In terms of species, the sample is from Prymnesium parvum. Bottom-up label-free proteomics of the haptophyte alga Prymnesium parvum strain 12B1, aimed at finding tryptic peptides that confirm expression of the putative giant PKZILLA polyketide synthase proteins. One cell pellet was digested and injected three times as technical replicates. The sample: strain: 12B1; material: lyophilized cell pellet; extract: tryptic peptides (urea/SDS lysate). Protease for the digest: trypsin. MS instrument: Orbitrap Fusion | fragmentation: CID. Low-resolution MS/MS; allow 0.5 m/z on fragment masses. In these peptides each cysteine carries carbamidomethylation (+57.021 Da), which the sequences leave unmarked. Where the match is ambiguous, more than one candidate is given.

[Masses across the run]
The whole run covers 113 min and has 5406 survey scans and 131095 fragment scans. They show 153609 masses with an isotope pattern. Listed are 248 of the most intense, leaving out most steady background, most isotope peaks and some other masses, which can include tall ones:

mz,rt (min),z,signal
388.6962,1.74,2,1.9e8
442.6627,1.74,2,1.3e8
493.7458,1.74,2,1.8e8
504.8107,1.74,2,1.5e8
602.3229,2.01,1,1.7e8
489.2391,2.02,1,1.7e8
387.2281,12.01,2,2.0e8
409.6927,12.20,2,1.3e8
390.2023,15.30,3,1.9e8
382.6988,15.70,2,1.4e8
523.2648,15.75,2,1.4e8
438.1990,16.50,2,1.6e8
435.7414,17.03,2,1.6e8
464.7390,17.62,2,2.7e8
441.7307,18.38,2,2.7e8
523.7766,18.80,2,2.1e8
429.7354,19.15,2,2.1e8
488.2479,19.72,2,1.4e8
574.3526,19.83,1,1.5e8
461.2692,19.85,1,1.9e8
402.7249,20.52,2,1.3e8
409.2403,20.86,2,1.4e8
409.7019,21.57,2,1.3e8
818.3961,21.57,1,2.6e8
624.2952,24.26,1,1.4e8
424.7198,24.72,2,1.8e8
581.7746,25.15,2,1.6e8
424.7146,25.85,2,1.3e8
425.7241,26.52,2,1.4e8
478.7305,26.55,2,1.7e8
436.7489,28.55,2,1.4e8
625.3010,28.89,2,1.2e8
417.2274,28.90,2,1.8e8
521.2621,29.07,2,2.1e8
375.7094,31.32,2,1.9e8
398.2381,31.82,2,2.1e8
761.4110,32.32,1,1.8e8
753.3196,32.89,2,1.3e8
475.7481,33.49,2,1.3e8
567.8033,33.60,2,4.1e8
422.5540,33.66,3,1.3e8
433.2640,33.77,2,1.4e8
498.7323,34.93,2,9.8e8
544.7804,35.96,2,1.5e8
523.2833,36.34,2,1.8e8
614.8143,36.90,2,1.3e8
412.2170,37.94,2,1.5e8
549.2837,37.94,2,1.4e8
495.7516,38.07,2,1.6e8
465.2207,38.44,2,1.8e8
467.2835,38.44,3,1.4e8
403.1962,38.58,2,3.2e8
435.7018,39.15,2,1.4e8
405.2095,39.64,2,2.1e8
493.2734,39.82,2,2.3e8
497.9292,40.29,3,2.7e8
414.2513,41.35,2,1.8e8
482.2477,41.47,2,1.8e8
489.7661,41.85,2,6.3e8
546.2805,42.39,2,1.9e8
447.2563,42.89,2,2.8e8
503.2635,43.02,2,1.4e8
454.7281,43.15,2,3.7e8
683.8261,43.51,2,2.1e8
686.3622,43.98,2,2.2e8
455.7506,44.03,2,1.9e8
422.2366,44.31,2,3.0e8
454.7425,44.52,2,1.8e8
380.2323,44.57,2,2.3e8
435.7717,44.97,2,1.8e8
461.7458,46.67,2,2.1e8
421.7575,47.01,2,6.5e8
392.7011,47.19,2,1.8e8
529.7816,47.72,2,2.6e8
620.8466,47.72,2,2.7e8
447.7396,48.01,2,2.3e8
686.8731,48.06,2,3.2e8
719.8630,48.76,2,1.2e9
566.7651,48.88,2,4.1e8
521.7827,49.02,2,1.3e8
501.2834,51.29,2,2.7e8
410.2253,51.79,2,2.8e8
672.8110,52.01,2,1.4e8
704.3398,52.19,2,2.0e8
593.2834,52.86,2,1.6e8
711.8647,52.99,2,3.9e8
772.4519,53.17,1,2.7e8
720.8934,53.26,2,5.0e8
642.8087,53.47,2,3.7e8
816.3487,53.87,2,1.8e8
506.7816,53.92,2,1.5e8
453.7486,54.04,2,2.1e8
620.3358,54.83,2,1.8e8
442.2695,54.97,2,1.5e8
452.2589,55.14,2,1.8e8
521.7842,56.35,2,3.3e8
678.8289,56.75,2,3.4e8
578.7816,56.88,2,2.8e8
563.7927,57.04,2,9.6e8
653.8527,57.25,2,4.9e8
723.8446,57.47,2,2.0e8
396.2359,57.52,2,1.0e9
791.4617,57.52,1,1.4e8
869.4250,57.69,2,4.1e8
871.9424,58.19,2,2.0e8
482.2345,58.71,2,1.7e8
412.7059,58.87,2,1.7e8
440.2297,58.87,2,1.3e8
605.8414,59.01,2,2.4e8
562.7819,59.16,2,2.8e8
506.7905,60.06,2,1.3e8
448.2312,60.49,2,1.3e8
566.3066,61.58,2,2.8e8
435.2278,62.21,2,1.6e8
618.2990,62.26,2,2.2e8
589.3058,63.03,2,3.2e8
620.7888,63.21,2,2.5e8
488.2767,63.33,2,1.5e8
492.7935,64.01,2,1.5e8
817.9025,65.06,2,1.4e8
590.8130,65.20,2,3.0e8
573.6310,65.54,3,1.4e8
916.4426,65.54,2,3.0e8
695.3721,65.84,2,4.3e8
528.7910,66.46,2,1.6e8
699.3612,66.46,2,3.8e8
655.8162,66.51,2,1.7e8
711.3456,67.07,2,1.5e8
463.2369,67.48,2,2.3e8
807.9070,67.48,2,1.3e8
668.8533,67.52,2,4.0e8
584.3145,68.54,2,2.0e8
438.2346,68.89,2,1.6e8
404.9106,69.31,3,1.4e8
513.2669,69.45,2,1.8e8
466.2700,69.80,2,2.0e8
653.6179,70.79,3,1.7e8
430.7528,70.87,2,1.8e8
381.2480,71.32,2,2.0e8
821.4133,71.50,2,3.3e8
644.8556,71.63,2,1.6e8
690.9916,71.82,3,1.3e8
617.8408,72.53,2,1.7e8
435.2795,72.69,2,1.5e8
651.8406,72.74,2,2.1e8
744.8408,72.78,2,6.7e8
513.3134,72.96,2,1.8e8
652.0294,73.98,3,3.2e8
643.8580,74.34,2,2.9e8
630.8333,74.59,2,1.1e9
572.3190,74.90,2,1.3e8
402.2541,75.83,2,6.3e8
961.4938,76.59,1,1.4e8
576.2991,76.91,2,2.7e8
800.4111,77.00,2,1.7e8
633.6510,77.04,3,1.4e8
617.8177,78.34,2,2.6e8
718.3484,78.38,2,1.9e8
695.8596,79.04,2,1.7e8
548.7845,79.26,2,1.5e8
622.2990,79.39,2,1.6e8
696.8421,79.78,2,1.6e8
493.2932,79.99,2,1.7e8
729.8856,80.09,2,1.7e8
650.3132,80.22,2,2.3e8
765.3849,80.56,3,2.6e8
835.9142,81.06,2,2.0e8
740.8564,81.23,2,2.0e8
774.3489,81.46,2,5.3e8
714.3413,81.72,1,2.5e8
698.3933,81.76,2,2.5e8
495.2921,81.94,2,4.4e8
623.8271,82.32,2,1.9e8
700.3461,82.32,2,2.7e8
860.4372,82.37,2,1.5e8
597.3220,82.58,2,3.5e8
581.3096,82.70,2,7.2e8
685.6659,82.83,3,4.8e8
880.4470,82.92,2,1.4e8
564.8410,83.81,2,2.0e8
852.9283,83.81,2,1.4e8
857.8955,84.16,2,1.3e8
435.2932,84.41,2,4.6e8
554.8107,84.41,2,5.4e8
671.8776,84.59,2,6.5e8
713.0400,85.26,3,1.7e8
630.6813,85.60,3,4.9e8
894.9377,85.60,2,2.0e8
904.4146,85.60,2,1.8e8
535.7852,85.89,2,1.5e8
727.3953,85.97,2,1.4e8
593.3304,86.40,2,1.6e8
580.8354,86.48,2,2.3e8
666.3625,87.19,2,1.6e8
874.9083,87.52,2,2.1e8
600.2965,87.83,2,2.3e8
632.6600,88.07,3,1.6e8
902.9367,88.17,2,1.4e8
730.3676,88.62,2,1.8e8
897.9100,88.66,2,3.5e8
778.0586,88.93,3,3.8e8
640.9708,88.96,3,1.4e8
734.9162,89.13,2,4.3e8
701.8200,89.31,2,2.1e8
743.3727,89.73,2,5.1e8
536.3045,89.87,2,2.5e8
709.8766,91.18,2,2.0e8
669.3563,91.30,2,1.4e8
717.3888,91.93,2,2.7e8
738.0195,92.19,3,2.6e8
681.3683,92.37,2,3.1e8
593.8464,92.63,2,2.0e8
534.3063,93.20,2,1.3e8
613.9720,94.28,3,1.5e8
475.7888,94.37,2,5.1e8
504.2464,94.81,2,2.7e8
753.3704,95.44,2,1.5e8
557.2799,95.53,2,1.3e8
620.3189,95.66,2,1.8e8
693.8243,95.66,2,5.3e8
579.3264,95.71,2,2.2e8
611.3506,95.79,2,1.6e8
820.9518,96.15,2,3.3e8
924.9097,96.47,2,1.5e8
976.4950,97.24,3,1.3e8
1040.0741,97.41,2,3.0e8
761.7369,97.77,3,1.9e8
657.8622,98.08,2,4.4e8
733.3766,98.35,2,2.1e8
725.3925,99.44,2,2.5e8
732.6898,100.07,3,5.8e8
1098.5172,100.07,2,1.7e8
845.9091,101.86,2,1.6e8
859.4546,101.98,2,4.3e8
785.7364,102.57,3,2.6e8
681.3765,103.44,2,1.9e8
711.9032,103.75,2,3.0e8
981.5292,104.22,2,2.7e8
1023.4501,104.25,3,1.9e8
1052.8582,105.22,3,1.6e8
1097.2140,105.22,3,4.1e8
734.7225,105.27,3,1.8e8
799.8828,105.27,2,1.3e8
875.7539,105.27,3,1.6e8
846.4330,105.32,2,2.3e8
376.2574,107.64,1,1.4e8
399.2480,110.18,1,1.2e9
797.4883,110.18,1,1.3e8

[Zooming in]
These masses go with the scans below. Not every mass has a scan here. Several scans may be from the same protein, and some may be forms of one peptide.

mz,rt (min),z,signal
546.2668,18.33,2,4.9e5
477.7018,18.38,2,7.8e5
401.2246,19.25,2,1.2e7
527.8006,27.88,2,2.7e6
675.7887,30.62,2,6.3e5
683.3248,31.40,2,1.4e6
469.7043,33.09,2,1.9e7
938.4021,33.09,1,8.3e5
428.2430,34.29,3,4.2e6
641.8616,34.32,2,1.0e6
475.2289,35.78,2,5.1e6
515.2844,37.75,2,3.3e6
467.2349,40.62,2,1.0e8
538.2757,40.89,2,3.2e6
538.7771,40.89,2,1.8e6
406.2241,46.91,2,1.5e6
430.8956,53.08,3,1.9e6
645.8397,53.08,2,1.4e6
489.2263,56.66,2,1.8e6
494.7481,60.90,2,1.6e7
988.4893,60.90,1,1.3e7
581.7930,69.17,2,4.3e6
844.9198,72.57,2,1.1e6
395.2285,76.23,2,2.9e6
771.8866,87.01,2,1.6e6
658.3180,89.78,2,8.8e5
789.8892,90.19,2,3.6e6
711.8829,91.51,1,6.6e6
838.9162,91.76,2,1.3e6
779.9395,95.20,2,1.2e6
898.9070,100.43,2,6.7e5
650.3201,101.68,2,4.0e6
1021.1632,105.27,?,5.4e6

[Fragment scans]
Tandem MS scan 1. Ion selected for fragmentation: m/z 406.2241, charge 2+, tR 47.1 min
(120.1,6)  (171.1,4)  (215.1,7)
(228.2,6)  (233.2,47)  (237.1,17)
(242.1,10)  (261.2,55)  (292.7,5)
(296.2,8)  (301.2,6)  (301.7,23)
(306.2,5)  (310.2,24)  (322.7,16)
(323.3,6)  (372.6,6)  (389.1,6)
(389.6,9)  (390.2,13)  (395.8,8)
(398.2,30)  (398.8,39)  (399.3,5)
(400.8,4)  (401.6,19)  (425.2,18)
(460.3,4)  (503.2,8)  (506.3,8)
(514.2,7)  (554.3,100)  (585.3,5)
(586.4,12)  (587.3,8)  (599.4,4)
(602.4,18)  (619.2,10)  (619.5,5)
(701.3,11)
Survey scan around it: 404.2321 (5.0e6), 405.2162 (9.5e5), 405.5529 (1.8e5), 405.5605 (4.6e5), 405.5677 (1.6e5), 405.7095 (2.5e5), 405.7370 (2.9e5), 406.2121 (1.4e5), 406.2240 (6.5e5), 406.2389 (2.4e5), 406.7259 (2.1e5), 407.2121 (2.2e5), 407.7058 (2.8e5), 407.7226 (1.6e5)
Plausible peptides: not identified

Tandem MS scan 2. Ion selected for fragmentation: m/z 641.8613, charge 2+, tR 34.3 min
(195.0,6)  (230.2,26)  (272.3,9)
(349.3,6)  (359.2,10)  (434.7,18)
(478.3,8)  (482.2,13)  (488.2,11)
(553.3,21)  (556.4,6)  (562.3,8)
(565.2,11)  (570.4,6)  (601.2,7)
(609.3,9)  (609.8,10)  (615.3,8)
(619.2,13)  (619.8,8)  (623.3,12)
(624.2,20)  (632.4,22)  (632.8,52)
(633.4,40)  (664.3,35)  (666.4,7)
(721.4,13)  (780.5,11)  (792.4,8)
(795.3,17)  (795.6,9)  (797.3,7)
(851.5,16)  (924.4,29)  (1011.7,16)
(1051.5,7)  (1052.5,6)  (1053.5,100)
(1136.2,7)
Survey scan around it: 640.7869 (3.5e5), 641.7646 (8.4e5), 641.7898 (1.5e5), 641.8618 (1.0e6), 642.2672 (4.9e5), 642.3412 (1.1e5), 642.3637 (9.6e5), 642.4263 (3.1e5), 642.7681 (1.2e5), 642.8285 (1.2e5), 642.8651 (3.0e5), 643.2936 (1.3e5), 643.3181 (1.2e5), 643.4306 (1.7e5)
Plausible peptides:
1. LATEANLAARPR: 90%
Identified fragments:
  272.3 y2
  434.7 y8(2+)
  482.2 y4-17
  553.3 y5-17
  570.4 y5
  632.8 parent-18(2+)
  666.4 y6-17
  780.5 y7-17
  797.3 y7
  851.5 y8-17
  1011.7 b10

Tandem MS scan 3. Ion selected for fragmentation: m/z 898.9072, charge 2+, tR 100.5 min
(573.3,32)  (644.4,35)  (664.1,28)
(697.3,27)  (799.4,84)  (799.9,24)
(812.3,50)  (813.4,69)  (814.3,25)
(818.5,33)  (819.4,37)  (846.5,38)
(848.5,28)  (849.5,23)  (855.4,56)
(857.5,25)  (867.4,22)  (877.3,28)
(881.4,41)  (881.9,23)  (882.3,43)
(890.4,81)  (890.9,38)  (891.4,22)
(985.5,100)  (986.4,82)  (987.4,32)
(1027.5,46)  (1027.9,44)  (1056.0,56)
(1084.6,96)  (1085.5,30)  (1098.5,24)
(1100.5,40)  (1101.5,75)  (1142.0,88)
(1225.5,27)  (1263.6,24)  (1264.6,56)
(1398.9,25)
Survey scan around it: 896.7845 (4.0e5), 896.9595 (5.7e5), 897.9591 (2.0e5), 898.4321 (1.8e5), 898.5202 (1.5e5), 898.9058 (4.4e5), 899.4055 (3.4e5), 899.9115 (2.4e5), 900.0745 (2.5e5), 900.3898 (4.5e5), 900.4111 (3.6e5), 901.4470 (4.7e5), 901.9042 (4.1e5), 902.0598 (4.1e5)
Plausible peptides:
1. LSWM(+15.99)YDPEDAGDIIR: 90%
Identified fragments:
  573.3 y5
  644.4 y6
  697.3 b5
  812.3 b6
  985.5 y9
  1100.5 y10
  1263.6 y11

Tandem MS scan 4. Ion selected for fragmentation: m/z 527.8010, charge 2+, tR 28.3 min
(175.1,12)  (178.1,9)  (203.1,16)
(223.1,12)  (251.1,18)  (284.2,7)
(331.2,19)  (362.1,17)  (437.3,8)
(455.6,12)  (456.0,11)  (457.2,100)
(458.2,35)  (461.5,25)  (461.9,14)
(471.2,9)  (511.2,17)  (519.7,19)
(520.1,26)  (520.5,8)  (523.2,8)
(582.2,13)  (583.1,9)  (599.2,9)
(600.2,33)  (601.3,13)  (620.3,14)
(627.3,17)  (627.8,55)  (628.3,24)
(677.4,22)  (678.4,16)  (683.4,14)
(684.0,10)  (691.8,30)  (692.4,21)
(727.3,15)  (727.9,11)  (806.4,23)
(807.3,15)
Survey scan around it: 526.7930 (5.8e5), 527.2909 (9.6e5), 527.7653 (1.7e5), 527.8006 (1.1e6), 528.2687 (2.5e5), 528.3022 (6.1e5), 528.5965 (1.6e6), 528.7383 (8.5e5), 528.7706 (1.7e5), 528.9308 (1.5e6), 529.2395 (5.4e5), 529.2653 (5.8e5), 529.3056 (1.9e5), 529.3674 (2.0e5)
Plausible peptides: no peptide assigned

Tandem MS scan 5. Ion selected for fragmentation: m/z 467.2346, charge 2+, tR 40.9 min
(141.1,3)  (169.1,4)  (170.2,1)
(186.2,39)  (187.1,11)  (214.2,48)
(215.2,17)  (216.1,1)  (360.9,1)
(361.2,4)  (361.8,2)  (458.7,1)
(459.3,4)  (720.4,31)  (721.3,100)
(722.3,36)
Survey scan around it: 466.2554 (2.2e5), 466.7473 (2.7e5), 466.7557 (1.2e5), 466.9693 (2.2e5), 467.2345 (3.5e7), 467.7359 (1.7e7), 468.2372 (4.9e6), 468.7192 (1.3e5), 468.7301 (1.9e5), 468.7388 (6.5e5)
Plausible peptides: no reliable match

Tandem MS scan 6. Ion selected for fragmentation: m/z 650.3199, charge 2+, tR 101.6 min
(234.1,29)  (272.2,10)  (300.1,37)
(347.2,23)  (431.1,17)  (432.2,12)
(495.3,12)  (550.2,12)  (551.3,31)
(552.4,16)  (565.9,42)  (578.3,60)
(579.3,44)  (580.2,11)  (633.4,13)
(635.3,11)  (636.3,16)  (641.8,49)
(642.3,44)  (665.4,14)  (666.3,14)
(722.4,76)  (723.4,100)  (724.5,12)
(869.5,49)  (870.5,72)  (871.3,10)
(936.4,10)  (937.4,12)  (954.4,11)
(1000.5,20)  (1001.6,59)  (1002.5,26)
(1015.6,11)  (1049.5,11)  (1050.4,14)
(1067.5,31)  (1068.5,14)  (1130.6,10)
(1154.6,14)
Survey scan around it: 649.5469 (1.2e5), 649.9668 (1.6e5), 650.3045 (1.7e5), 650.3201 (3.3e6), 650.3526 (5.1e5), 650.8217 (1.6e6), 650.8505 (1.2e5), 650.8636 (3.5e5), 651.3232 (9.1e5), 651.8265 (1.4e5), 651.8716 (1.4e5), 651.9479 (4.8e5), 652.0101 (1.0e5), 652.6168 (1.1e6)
Plausible peptides:
1. GLEMFGNGFLSK: 99%
Identified fragments:
  234.1 y2
  272.2 a3
  300.1 b3
  347.2 y3
  431.1 b4
  550.2 a5
  551.3 y5
  578.3 b5
  635.3 b6
  641.8 parent-18(2+)
  665.4 y6
  722.4 y7
  869.5 y8
  936.4 b9-17
  1000.5 y9
  1049.5 b10-17

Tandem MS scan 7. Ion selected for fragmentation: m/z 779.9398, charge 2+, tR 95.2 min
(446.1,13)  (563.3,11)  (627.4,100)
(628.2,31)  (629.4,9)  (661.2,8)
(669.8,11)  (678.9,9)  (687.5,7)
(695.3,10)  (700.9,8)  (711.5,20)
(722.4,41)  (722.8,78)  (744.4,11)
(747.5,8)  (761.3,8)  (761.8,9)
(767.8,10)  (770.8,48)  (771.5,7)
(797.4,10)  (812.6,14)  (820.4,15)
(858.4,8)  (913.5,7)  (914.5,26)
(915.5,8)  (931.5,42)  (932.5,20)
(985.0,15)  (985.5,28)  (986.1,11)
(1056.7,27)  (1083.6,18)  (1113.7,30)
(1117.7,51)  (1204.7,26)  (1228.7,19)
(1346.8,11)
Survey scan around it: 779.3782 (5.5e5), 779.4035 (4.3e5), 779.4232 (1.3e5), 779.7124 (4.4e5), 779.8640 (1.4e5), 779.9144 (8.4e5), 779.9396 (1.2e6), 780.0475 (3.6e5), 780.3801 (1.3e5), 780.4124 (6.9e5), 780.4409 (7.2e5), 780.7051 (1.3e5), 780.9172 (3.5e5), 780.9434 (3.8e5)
Plausible peptides:
1. LVAASPSISSLLSTGR: 90%
Identified fragments:
  770.8 parent-18(2+)
  820.4 y8
  913.5 b10
  1117.7 y11
  1204.7 y12
  1346.8 y14

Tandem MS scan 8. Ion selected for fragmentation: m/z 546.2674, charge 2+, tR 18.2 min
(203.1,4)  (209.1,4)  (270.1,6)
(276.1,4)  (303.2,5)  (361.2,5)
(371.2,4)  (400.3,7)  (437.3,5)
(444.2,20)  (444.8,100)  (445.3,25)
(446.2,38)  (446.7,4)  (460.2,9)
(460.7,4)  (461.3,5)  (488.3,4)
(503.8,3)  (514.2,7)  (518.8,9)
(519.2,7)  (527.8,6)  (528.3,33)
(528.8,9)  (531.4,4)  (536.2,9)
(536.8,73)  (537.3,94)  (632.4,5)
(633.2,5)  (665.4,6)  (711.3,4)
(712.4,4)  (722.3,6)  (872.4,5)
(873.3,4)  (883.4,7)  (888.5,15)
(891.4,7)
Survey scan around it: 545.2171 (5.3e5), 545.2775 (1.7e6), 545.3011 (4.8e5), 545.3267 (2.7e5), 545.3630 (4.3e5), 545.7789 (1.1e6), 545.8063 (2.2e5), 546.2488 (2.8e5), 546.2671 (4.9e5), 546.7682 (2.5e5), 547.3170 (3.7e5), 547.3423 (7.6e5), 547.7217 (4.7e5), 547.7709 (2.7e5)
Plausible peptides: no reliable match

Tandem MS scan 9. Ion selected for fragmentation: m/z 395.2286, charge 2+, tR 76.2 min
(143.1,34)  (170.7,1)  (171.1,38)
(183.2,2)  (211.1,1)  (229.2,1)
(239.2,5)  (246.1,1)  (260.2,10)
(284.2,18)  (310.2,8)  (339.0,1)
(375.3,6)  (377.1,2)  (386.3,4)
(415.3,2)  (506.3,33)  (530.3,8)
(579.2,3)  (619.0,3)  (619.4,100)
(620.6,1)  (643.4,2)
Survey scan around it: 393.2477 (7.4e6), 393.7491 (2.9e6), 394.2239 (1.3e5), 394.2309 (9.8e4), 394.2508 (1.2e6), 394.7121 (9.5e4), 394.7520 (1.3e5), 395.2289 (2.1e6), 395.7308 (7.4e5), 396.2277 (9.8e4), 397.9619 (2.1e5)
Plausible peptides:
1. GLLMDLK: 99%
Identified fragments:
  143.1 a2
  171.1 b2
  260.2 y2
  284.2 b3
  310.2 y5(2+)
  375.3 y3
  386.3 parent-18(2+)
  415.3 b4
  506.3 y4
  530.3 b5
  619.4 y5
  620.6 y5 M+1
  643.4 b6

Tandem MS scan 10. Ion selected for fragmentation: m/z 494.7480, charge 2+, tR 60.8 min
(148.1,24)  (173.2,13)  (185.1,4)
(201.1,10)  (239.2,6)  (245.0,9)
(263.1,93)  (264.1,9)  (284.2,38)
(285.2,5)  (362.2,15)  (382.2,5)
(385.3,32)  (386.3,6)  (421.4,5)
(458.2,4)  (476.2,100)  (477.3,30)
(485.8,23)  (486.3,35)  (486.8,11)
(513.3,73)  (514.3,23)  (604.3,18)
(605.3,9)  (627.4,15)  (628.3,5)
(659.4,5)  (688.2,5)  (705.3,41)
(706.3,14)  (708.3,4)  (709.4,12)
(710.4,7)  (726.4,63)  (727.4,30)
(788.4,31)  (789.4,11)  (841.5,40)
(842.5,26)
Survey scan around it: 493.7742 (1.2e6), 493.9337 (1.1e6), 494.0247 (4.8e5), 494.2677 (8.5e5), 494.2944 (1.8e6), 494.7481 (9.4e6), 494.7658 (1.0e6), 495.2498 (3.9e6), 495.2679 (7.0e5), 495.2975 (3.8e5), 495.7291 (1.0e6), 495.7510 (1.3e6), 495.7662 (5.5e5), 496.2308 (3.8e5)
Plausible peptides:
1. GLITQNVDE: 99%
Identified fragments:
  148.1 y1
  245.0 y2-18
  263.1 y2
  284.2 b3
  362.2 y3
  385.3 b4
  386.3 b4 M+1
  458.2 y4-18
  476.2 y4
  477.3 y4 M+1
  485.8 parent-18(2+)
  513.3 b5
  514.3 b5 M+1
  604.3 y5
  605.3 y5 M+1
  627.4 b6
  628.3 b6 M+1
  688.2 y6-17
  705.3 y6
  706.3 y6 M+1
  708.3 b7-18
  709.4 b7-17
  710.4 b7-17 M+1
  726.4 b7
  727.4 b7 M+1
  841.5 b8
  842.5 b8 M+1

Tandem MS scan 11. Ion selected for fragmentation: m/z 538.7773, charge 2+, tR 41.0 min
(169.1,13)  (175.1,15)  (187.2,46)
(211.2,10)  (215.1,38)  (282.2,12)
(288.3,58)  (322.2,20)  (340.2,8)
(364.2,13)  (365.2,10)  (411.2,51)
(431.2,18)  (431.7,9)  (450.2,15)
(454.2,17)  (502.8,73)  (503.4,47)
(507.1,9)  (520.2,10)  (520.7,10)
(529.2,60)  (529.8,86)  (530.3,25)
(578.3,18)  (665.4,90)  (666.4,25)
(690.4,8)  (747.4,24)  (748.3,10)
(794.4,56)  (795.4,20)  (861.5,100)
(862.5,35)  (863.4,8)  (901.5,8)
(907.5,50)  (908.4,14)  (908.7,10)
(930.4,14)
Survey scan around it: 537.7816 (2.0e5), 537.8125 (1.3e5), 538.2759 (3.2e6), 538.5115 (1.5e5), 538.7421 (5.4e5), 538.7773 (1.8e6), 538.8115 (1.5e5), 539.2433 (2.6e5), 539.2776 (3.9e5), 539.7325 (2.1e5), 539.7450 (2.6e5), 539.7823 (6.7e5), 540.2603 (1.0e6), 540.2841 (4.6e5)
Plausible peptides:
1. APLESQQFR at M+1: 99%
Identified fragments:
  169.1 b2
  175.1 y1
  282.2 b3
  322.2 y2
  411.2 b4
  450.2 y3
  454.2 y7(2+)
  502.8 y8(2+)
  529.2 parent-18(2+)
  578.3 y4
  665.4 y5
  666.4 y5 M+1
  794.4 y6
  795.4 y6 M+1
  901.5 b8
  907.5 y7
  908.4 y7 M+1

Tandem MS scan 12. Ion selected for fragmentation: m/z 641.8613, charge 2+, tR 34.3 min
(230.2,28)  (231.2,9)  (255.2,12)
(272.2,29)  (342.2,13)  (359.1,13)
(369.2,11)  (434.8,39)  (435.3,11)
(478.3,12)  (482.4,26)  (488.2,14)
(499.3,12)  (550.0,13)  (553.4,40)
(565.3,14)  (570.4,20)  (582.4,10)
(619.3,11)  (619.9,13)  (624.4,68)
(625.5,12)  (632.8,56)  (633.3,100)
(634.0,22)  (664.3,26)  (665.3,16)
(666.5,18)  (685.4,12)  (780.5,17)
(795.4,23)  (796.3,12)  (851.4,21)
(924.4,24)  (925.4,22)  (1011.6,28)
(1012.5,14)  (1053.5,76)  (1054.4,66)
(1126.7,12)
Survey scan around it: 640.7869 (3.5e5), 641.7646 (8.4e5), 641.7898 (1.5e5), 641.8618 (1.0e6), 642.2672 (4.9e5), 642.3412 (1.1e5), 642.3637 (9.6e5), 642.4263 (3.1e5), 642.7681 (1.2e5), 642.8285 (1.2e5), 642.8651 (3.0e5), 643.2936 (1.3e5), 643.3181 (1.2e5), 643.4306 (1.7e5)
The same precursor as scan 2 and at about the same time. The peaks in common include that scan's b10, y2, y5 and y8(2+).
Plausible peptides:
1. LATEANLAARPR: 99%
Identified fragments:
  255.2 y2-17
  272.2 y2
  342.2 y6(2+)
  434.8 y8(2+)
  482.4 y4-17
  499.3 y4
  550.0 y10(2+)
  553.4 y5-17
  570.4 y5
  582.4 b6-18
  633.3 parent-18(2+)
  666.5 y6-17
  685.4 a7
  780.5 y7-17
  1011.6 b10
  1012.5 b10 M+1

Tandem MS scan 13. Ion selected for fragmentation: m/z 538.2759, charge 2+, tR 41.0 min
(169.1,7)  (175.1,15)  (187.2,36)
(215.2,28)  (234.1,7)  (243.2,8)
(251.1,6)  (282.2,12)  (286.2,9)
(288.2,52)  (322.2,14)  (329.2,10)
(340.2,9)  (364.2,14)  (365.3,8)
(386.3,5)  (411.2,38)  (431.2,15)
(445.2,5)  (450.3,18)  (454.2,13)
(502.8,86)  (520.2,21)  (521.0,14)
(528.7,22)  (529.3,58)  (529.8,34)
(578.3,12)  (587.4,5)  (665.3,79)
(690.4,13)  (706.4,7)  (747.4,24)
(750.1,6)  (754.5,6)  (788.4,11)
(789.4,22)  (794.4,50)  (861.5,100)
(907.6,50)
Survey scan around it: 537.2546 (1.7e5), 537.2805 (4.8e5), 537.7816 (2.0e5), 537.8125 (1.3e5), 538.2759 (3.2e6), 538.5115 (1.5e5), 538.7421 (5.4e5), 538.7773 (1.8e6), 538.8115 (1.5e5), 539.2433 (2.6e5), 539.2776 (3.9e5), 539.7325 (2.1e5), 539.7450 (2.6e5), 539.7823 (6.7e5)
Plausible peptides:
1. APLESQQFR: 99%
Identified fragments:
  169.1 b2
  175.1 y1
  282.2 b3
  322.2 y2
  411.2 b4
  445.2 y7-18(2+)
  450.3 y3
  454.2 y7(2+)
  502.8 y8(2+)
  529.3 parent-18(2+)
  578.3 y4
  665.3 y5
  754.5 b7
  794.4 y6
  907.6 y7

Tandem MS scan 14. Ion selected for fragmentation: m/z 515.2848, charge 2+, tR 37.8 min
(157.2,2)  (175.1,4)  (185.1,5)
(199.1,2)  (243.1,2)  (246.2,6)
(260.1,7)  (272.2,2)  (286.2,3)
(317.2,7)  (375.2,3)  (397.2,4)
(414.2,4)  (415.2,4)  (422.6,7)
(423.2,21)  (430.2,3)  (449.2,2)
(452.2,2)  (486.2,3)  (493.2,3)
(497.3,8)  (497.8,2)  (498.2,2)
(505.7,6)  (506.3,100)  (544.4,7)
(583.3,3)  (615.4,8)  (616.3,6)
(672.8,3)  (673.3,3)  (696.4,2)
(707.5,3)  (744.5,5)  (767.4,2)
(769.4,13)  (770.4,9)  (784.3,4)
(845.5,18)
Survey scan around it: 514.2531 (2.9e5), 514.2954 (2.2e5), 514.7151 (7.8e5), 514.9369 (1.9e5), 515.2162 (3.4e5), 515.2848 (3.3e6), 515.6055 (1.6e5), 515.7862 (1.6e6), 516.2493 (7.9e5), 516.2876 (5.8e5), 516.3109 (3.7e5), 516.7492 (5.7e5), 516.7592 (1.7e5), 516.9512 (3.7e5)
Relative to scan 12, this peptide measures about 253.15 Da lighter. Shifted by that mass, divided by the ion's charge: that scan's y4 to 246.2 (y2 here), y5 to 317.2 (y3 here), y10(2+) to 423.2 (y8(2+) here).
Plausible peptides:
1. LATEANLAAR: 99%
Identified fragments:
  175.1 y1
  185.1 b2
  246.2 y2
  286.2 b3
  317.2 y3
  397.2 b4-18
  423.2 y8(2+)
  430.2 y4
  486.2 b5
  506.3 parent-18(2+)
  544.4 y5
  583.3 b6-17
  615.4 y6
  696.4 b7-17
  744.5 y7
  767.4 b8-17
  784.3 b8
  845.5 y8

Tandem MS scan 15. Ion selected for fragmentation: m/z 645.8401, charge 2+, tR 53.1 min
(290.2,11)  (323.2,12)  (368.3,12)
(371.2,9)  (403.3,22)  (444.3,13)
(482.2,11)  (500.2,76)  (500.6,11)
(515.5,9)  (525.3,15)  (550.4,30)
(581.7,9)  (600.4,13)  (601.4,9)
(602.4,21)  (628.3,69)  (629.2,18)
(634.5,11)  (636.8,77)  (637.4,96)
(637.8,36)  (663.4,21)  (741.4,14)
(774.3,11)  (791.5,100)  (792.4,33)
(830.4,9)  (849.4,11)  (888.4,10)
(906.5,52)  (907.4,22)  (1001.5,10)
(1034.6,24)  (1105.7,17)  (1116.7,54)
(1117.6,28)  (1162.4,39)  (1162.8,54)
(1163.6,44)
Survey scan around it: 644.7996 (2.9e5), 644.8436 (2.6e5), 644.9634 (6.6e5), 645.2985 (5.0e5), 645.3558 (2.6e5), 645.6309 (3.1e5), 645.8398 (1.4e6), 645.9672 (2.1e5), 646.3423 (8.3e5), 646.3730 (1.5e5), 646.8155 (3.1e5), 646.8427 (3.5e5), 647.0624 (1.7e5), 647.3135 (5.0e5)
Plausible peptides:
1. KGAQDQLFLDR: 99%
Identified fragments:
  290.2 y2
  368.3 b4-17
  371.2 b7(2+)
  403.3 y3
  482.2 b5-18
  500.2 b5
  550.4 y4
  628.3 b6
  629.2 b6 M+1
  636.8 parent-18(2+)
  663.4 y5
  741.4 b7
  791.5 y6
  792.4 y6 M+1
  888.4 b8
  906.5 y7
  907.4 y7 M+1
  1001.5 b9
  1034.6 y8
  1105.7 y9
  1116.7 b10
  1117.6 b10 M+1
  1162.8 y10
  1163.6 y10 M+1

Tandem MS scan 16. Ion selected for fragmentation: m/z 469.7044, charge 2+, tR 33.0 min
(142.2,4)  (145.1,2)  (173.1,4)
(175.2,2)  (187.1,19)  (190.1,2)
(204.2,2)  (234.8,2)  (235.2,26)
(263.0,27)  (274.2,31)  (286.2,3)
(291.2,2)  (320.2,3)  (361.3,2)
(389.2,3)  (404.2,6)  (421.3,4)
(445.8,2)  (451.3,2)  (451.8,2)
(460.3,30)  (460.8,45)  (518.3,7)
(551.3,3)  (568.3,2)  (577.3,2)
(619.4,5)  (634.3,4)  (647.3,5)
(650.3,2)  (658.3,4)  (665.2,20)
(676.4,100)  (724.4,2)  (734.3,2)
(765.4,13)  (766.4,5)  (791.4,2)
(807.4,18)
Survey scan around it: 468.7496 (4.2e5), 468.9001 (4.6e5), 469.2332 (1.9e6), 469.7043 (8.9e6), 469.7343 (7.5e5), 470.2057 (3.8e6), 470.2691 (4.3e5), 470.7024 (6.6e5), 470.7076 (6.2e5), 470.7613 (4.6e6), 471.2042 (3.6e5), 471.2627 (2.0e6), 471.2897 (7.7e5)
Plausible peptides:
1. MMGTEDVR: 99%
Identified fragments:
  175.2 y1
  235.2 a2
  263.0 b2
  274.2 y2
  320.2 b3
  389.2 y3
  421.3 b4
  460.8 parent-18(2+)
  518.3 y4
  619.4 y5
  647.3 b6-18
  658.3 y6-18
  665.2 b6
  676.4 y6
  807.4 y7

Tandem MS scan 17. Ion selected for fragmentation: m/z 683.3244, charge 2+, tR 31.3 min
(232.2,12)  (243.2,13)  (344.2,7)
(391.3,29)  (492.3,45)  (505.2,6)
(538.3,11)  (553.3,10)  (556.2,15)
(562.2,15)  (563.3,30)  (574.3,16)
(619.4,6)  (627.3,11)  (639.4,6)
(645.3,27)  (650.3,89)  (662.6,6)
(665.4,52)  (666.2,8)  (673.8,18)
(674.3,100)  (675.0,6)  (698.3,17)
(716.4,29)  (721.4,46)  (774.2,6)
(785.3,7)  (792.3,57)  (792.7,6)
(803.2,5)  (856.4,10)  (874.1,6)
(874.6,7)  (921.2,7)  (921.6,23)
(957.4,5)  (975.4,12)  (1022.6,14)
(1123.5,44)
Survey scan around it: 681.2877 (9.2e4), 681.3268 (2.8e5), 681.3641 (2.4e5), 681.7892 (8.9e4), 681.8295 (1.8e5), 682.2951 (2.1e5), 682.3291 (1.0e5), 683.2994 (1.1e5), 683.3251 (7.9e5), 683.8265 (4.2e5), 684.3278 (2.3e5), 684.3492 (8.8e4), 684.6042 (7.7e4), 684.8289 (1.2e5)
Plausible peptides:
1. LETTEAASATSER: 99%
Identified fragments:
  243.2 b2
  344.2 b3
  391.3 y3
  492.3 y4
  553.3 y11-18(2+)
  556.2 b5-18
  562.2 y11(2+)
  563.3 y5
  574.3 b5
  627.3 b6-18
  645.3 b6
  650.3 y6
  674.3 parent-18(2+)
  698.3 b7-18
  716.4 b7
  721.4 y7
  785.3 b8-18
  792.3 y8
  856.4 b9-18
  874.6 b9
  921.6 y9
  957.4 b10-18
  975.4 b10
  1022.6 y10
  1123.5 y11

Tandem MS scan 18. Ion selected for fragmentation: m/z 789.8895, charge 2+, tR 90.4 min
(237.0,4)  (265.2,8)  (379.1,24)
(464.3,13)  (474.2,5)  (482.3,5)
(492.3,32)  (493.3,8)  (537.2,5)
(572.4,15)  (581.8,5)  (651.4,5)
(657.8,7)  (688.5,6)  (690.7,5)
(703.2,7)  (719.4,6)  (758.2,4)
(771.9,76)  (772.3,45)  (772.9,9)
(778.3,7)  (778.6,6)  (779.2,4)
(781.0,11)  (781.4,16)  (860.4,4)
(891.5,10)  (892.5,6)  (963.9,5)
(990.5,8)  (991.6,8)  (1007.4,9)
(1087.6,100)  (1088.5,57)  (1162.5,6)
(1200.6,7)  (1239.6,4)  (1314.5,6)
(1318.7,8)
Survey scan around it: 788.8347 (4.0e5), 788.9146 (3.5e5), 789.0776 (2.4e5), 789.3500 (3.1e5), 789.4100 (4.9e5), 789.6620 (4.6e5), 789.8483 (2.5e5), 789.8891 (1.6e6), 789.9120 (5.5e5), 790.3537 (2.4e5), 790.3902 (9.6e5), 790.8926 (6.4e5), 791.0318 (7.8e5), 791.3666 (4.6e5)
Plausible peptides:
1. TYNLPVGDFPDVNK: 99%
Identified fragments:
  237.0 a2
  265.2 b2
  379.1 b3
  464.3 a4
  474.2 b4-18
  492.3 b4
  493.3 b4 M+1
  572.4 y5 or b5-17
  688.5 b6
  719.4 y6
  781.0 parent-18(2+)
  860.4 b8
  891.5 y8
  892.5 y8 M+1
  1007.4 b9
  1087.6 y10
  1088.5 y10 M+1
  1200.6 y11
  1318.7 b12

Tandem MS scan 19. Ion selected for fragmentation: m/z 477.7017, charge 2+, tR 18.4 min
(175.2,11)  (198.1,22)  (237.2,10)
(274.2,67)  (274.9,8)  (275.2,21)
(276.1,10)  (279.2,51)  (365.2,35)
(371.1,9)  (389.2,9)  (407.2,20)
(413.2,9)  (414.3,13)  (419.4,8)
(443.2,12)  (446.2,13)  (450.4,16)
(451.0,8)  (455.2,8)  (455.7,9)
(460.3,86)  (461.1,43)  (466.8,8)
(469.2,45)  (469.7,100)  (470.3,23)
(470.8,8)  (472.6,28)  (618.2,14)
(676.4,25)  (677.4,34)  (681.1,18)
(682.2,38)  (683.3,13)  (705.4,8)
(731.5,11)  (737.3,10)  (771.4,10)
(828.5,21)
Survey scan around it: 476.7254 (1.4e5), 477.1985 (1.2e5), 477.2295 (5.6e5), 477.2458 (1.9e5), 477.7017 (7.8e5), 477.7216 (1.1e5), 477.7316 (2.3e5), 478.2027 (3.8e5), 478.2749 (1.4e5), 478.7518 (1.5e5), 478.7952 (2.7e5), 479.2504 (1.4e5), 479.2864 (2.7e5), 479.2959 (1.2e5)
Relative to scan 16, this peptide measures about 15.99 Da heavier. The peaks in common include scan 16's y1, y2, y3 and y6. Moved by the same mass: scan 16's b2 to 279.2, b6 to 681.1.
Plausible peptides:
1. M(+15.99)MGTEDVR: 70%
2. MM(+15.99)GTEDVR: 30%
Identified fragments (best match):
  175.2 y1
  274.2 y2
  279.2 b2
  389.2 y3
  676.4 y6
  681.1 b6

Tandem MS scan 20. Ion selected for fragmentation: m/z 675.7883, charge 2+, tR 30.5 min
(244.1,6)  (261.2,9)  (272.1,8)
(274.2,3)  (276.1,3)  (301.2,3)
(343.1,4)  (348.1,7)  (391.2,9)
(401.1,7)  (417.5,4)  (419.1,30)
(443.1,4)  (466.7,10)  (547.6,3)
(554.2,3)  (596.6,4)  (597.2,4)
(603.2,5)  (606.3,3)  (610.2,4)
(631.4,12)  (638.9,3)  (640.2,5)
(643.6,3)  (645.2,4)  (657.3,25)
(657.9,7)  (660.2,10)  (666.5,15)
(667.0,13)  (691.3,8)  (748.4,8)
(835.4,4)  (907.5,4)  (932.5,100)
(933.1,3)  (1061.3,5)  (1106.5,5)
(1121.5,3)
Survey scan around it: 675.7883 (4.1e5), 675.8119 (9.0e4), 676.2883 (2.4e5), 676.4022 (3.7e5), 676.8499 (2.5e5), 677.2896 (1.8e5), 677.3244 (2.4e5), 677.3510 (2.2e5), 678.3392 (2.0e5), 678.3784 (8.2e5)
Plausible peptides:
1. ASMEPSGPSCATR: 99%
Identified fragments:
  272.1 b3-18
  276.1 y2
  391.2 a4
  401.1 b4-18
  419.1 b4
  466.7 y9(2+)
  603.2 b6
  631.4 y12-18(2+)
  640.2 y12(2+)
  660.2 b7
  666.5 parent-18(2+)
  691.3 y6
  748.4 y7
  835.4 y8
  932.5 y9
  1061.3 y10

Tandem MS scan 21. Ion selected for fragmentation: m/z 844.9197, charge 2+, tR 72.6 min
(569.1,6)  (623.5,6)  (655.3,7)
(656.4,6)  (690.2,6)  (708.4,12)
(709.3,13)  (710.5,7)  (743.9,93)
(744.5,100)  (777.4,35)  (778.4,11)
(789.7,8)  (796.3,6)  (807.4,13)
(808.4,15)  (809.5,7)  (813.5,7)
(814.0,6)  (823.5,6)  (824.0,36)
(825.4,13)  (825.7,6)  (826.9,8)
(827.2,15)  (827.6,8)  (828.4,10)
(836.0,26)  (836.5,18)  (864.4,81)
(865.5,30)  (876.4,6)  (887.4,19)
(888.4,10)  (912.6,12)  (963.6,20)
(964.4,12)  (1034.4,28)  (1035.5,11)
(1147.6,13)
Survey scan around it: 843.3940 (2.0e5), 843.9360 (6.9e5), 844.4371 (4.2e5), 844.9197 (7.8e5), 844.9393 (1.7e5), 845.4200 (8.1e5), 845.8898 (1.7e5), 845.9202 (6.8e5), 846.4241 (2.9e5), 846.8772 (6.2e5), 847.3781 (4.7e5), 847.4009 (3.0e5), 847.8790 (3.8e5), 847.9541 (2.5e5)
Plausible peptides:
1. TTPGNALAVSPNM(+15.99)PFR: 90%
Identified fragments:
  655.3 b7
  708.4 b8-18
  709.3 b8-17
  710.5 b8-17 M+1
  743.9 y14(2+)
  777.4 y6
  778.4 y6 M+1
  807.4 b9-18
  808.4 b9-17
  809.5 b9-17 M+1
  825.4 b9
  836.0 parent-18(2+)
  864.4 y7
  865.5 y7 M+1
  912.6 b10
  963.6 y8
  1034.4 y9
  1035.5 y9 M+1
  1147.6 y10

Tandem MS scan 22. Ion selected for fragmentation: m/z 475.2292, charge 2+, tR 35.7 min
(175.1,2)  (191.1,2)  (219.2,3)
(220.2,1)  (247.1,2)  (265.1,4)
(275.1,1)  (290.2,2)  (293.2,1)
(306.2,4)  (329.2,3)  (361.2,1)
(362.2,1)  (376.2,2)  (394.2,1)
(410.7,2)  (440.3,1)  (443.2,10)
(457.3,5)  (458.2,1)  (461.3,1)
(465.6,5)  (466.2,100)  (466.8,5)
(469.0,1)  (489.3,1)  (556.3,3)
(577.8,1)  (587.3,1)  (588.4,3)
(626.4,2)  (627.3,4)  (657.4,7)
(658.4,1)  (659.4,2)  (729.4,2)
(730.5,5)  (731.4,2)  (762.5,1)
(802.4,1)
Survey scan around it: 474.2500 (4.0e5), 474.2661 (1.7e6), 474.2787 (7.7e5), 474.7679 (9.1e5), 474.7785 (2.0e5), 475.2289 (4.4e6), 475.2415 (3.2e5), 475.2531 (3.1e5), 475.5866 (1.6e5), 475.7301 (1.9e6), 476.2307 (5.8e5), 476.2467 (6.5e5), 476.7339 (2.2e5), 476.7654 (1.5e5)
Plausible peptides:
1. EYTIHMR: 99%
Identified fragments:
  265.1 a2
  306.2 y2
  329.2 y5(2+)
  443.2 y3
  466.2 parent-18(2+)
  556.3 y4
  627.3 b5-17
  657.4 y5
  658.4 y5 M+1

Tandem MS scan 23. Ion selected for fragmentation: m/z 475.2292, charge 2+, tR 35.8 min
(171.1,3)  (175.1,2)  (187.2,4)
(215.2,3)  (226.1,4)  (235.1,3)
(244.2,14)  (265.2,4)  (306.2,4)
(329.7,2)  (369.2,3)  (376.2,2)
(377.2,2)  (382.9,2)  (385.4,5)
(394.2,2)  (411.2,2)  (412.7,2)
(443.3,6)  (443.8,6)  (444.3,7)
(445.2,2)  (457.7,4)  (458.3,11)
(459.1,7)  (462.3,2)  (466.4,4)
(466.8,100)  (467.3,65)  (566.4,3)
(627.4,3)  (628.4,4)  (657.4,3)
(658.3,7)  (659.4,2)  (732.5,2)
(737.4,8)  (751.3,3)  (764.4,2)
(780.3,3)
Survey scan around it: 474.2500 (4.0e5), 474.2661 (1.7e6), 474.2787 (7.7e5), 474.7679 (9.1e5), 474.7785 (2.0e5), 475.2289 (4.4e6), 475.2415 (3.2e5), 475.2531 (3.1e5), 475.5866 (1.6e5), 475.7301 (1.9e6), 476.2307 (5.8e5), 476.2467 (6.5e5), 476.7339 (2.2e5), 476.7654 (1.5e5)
The same precursor as scan 22 and at about the same time. Shared peaks include that scan's y2, y3 and y5.
Plausible peptides:
1. EYTIHMR: 98%
Identified fragments:
  175.1 y1
  265.2 a2
  306.2 y2
  376.2 b3-18
  394.2 b3
  443.3 y3
  657.4 y5

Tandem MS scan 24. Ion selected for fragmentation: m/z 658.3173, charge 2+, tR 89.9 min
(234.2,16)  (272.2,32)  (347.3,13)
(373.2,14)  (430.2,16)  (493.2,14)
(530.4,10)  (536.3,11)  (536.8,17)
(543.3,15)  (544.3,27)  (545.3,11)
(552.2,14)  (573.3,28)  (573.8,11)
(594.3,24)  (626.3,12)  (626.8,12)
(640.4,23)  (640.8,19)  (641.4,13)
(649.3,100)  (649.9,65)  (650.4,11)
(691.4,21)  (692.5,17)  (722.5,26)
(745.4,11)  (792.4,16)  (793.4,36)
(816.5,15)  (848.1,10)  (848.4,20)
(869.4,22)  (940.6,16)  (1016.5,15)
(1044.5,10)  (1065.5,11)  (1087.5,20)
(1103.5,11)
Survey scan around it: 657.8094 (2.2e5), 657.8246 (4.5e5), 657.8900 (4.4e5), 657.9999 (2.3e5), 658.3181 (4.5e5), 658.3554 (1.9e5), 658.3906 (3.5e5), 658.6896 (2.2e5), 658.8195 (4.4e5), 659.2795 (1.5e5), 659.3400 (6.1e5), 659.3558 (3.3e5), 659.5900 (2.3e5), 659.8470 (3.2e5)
Relative to scan 6, this peptide measures about 15.99 Da heavier. The peaks in common include that scan's y2, y3, y7 and y8. Shifted by that mass: scan 6's b5 to 594.3, y9 to 1016.5.
Plausible peptides:
1. GLEM(+15.99)FGNGFLSK: 99%
Identified fragments:
  234.2 y2
  272.2 a3
  347.3 y3
  573.3 y10(2+)
  594.3 b5
  649.3 parent-18(2+)
  722.5 y7
  869.4 y8
  1016.5 y9
  1065.5 b10-17

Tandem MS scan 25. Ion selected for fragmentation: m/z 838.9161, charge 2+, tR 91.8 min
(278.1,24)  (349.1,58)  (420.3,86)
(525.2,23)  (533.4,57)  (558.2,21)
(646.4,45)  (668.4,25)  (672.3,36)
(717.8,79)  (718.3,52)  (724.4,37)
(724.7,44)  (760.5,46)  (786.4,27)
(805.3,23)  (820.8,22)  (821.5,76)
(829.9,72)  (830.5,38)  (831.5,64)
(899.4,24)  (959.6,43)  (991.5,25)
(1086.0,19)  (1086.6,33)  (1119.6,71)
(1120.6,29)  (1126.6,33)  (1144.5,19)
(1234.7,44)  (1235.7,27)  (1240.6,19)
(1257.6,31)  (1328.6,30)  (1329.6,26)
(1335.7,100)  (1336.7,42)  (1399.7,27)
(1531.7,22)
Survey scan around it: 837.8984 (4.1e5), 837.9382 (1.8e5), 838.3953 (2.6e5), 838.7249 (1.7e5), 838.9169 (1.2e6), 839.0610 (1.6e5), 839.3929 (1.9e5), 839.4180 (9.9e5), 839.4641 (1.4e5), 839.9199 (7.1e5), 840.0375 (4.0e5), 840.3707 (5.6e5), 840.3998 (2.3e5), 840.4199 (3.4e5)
Plausible peptides:
1. EIVTDCQANLLAAMK: 99%
Identified fragments:
  278.1 y2
  349.1 y3
  420.3 y4
  533.4 y5
  558.2 b5
  646.4 y6
  668.4 y12(2+)
  717.8 y13(2+)
  718.3 b6
  760.5 y7
  829.9 parent-18(2+)
  831.5 y8
  899.4 b8-18
  959.6 y9
  1119.6 y10
  1120.6 y10 M+1
  1144.5 b10
  1234.7 y11
  1235.7 y11 M+1
  1240.6 b11-17
  1257.6 b11
  1328.6 b12
  1329.6 b12 M+1
  1335.7 y12
  1336.7 y12 M+1
  1399.7 b13

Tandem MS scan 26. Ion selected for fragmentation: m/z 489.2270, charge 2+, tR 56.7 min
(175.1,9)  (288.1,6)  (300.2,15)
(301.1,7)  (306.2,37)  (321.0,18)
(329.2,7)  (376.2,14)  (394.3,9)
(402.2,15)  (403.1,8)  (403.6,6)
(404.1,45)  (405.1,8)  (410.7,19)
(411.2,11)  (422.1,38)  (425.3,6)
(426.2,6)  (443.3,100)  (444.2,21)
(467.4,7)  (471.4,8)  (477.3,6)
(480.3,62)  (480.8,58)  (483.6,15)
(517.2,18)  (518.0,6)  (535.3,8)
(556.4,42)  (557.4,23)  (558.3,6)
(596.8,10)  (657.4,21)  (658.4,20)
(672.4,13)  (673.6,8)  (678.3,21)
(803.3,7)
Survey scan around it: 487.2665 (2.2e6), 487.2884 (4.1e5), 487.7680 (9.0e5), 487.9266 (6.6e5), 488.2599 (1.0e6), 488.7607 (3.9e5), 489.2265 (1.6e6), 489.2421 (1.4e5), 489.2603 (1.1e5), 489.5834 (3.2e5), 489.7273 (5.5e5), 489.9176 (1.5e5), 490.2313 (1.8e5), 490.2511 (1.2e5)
Relative to scan 22, the neutral mass is about 28.00 Da heavier. Recurring here: scan 22's y2, y3, y4, y5 and y5(2+).
Plausible peptides:
1. (+27.99)-EYTIHMR: 90%
Identified fragments:
  175.1 y1
  288.1 y2-18
  306.2 y2
  321.0 b2
  329.2 y5(2+)
  394.3 a3
  404.1 b3-18
  405.1 b3-18 M+1
  410.7 y6(2+)
  422.1 b3
  425.3 y3-18
  443.3 y3
  444.2 y3 M+1
  480.3 parent-18(2+)
  517.2 b4-18
  535.3 b4
  556.4 y4
  657.4 y5
  672.4 b5
  803.3 b6

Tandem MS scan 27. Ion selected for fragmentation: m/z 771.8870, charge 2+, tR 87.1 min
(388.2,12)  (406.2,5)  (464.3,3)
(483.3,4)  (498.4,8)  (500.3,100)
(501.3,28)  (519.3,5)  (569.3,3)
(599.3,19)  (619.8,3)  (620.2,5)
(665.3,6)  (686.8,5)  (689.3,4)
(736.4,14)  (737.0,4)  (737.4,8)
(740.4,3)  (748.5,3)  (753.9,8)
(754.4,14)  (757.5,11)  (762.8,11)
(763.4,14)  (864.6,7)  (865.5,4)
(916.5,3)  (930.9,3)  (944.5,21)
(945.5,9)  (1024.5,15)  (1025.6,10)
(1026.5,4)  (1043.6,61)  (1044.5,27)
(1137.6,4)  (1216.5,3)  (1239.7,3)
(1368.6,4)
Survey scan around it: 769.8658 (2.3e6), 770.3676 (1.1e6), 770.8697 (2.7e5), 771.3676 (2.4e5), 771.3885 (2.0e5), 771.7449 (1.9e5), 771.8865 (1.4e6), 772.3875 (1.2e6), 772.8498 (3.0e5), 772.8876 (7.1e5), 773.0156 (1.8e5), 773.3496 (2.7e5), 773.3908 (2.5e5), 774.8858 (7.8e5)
Plausible peptides:
1. (+27.99)-LYTLCQHVPVER: 85%
Identified fragments:
  388.2 b3-18
  406.2 b3
  483.3 y4-17
  500.3 y4
  519.3 b4
  569.3 y9(2+)
  599.3 y5
  619.8 y10(2+)
  736.4 y6
  762.8 parent-18(2+)
  864.6 y7
  865.5 y7 M+1
  916.5 a7
  944.5 b7
  945.5 b7 M+1
  1024.5 y8
  1043.6 b8
  1044.5 b8 M+1
  1137.6 y9
  1239.7 b10
  1368.6 b11

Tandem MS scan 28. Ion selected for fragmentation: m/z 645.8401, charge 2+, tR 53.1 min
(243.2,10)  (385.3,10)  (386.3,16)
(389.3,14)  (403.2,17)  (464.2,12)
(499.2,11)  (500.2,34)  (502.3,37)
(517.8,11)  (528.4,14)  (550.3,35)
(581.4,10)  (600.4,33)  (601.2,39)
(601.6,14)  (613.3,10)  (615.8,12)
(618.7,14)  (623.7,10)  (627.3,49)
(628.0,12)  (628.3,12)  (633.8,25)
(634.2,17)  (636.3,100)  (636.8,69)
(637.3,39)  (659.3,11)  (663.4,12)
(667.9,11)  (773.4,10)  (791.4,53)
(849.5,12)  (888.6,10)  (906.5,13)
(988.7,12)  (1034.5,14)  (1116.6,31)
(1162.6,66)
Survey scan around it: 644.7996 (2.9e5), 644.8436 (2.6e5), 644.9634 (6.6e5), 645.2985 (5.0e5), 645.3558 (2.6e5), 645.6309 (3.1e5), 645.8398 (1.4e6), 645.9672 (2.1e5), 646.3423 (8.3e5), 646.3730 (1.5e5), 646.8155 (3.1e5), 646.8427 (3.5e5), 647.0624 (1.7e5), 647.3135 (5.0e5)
The same precursor as scan 15 and at about the same time. The peaks in common include scan 15's b10, y3, y4, y5, y6, y7, y8 and y10.
Plausible peptides:
1. KGAQDQLFLDR: 99%
Identified fragments:
  385.3 b4
  386.3 y3-17
  403.2 y3
  500.2 b5
  517.8 y8(2+)
  550.3 y4
  628.3 b6
  636.8 parent-18(2+)
  663.4 y5
  773.4 y6-18
  791.4 y6
  906.5 y7
  1034.5 y8
  1116.6 b10
  1162.6 y10

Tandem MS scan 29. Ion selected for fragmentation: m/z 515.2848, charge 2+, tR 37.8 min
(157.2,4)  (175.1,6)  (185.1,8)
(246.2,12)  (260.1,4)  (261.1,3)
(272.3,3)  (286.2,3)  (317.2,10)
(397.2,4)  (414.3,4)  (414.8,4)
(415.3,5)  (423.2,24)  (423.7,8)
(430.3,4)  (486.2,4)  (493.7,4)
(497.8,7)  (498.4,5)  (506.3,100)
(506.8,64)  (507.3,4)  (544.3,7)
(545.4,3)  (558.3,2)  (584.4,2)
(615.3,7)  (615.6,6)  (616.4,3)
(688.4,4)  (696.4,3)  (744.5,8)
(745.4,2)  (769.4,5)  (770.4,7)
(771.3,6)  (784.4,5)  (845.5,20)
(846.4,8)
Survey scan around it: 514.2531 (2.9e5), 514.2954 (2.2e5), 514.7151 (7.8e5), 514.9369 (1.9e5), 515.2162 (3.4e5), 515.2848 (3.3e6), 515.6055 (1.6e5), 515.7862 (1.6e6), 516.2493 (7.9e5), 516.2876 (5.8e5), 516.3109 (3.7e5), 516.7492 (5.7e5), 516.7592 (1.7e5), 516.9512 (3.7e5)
The same precursor as scan 14 and at about the same time. The peaks in common include scan 14's y2, y3, y4, y5, y6, y7, y8 and y8(2+).
Plausible peptides:
1. LATEANLAAR: 99%
Identified fragments:
  175.1 y1
  185.1 b2
  246.2 y2
  286.2 b3
  317.2 y3
  397.2 b4-18
  415.3 b4
  423.2 y8(2+)
  430.3 y4
  486.2 b5
  506.3 parent-18(2+)
  544.3 y5
  545.4 y5 M+1
  615.3 y6
  696.4 b7-17
  744.5 y7
  745.4 y7 M+1
  784.4 b8
  845.5 y8
  846.4 y8 M+1

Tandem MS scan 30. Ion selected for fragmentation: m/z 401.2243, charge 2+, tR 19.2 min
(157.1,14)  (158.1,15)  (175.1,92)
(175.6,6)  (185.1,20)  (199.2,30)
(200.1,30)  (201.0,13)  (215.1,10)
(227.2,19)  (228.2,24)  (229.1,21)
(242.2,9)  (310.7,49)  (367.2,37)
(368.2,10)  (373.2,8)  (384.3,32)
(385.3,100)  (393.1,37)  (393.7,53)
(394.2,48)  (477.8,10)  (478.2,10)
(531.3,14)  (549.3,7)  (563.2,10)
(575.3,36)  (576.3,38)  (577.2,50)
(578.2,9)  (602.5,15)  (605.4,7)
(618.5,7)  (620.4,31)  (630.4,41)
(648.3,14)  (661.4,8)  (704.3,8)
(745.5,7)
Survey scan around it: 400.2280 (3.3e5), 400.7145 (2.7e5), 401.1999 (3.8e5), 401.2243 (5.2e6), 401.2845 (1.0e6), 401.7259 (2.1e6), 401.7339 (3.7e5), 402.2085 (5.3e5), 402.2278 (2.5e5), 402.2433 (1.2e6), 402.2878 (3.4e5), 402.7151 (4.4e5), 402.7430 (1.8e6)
Plausible peptides: unknown

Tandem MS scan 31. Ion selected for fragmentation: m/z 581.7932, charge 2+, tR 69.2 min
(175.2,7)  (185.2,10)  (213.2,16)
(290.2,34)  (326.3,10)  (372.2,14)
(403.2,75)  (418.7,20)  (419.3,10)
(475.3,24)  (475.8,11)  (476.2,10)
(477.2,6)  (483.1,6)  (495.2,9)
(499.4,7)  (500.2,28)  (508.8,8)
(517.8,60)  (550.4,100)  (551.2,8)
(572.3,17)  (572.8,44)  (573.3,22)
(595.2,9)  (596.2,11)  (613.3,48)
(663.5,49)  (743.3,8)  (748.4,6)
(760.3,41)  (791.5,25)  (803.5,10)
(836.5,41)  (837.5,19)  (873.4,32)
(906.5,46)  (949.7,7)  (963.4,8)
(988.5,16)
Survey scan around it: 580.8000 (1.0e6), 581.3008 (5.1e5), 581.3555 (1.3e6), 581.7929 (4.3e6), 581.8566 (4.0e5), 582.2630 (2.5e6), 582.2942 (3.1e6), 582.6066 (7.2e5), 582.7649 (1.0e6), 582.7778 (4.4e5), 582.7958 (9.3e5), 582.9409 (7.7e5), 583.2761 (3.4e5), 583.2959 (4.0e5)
Against scan 15, the neutral mass is about 128.09 Da lighter. The peaks in common include scan 15's y2, y3, y4, y5, y6 and y7. Moved by the same mass: that scan's b5 to 372.2 (b4 here), b6 to 500.2 (b5 here), b7 to 613.3 (b6 here), b8 to 760.3 (b7 here), b9 to 873.4 (b8 here).
Plausible peptides:
1. GAQDQLFLDR: 99%
Identified fragments:
  175.2 y1
  290.2 y2
  372.2 b4
  403.2 y3
  483.1 b5-17
  500.2 b5
  508.8 y8-18(2+)
  517.8 y8(2+)
  550.4 y4
  551.2 y4 M+1
  572.8 parent-18(2+)
  595.2 b6-18
  596.2 b6-17
  613.3 b6
  663.5 y5
  743.3 b7-17
  760.3 b7
  791.5 y6
  873.4 b8
  906.5 y7
  988.5 b9

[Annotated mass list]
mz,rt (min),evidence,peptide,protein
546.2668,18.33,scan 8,unknown,-
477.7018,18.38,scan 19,M(+15.99)MGTEDVR (site uncertain),60S ribosomal protein L31 (A0AB34I946)
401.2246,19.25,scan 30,unknown,-
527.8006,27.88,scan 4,unknown,-
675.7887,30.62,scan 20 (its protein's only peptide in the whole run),ASMEPSGPSCATR,Transmembrane protein (A0AB34JYS9) (rests on one peptide)
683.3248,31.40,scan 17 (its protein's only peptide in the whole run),LETTEAASATSER,K Homology domain-containing protein (A0AB34K9X7) (rests on one peptide)
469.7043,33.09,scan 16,MMGTEDVR,60S ribosomal protein L31 (A0AB34I946)
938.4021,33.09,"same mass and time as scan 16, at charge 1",MMGTEDVR,60S ribosomal protein L31 (A0AB34I946)
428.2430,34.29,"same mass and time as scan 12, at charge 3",LATEANLAARPR,Uncharacterized protein (A0AB34JL80)
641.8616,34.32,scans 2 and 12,LATEANLAARPR,Uncharacterized protein (A0AB34JL80)
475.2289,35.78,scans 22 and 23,EYTIHMR,60S ribosomal protein L31 (A0AB34I946)
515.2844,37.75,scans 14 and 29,LATEANLAAR,Uncharacterized protein (A0AB34JL80)
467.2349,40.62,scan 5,unknown,-
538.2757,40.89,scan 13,APLESQQFR,Dynein light chain (A0AB34JGN4)
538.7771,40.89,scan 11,APLESQQFR at M+1,Dynein light chain (A0AB34JGN4)
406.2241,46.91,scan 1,unknown,-
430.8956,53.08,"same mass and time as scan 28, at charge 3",KGAQDQLFLDR,Phospholipid scramblase (A0AB34IMB8)
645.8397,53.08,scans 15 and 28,KGAQDQLFLDR,Phospholipid scramblase (A0AB34IMB8)
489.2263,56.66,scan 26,(+27.99)-EYTIHMR,60S ribosomal protein L31 (A0AB34I946)
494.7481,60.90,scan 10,GLITQNVDE,60S ribosomal protein L31 (A0AB34I946)
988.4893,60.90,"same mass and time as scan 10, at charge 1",GLITQNVDE,60S ribosomal protein L31 (A0AB34I946)
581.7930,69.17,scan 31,GAQDQLFLDR,Phospholipid scramblase (A0AB34IMB8)
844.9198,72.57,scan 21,TTPGNALAVSPNM(+15.99)PFR,Calmodulin (A0AB34J7Z0)
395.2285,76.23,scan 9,GLLMDLK,Calmodulin (A0AB34J7Z0)
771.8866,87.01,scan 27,(+27.99)-LYTLCQHVPVER,60S ribosomal protein L31 (A0AB34I946)
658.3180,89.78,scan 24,GLEM(+15.99)FGNGFLSK,Calmodulin (A0AB34J7Z0)
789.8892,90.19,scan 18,TYNLPVGDFPDVNK,Calmodulin (A0AB34J7Z0)
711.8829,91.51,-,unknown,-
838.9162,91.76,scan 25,EIVTDCQANLLAAMK,Dynein light chain (A0AB34JGN4)
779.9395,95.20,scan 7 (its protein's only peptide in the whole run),LVAASPSISSLLSTGR,E3 UFM1-protein ligase 1 homolog (A0AB34JW52) (rests on one peptide)
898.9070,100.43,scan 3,LSWM(+15.99)YDPEDAGDIIR,Dynein light chain (A0AB34JGN4)
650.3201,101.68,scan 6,GLEMFGNGFLSK,Calmodulin (A0AB34J7Z0)
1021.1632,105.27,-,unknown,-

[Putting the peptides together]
- Scans 2, 12, 14 and 29: 2 peptides of Uncharacterized protein (AB1Y20_021786, A0AB34JL80). These scans cover residues 92-103 of its 116 residues.
- Scans 3, 11, 13 and 25: 3 peptides of Dynein light chain (AB1Y20_023717, A0AB34JGN4). These scans cover residues 21-29 and 57-86 of its 149 residues.
- Scans 6, 9, 18, 21 and 24: 4 peptides of Calmodulin (AB1Y20_003892, A0AB34J7Z0). These scans cover residues 101-128, 271-277 and 339-352 of its 548 residues.
- Scans 10, 16, 19, 22, 23, 26 and 27: 4 peptides of 60S ribosomal protein L31 (AB1Y20_016832, A0AB34I946). These scans cover residues 20-26, 52-59, 98-109 and 114-122 of its 122 residues.
- Scans 15, 28 and 31: 2 peptides of Phospholipid scramblase (AB1Y20_012035, A0AB34IMB8). These scans cover residues 32-42 of its 234 residues.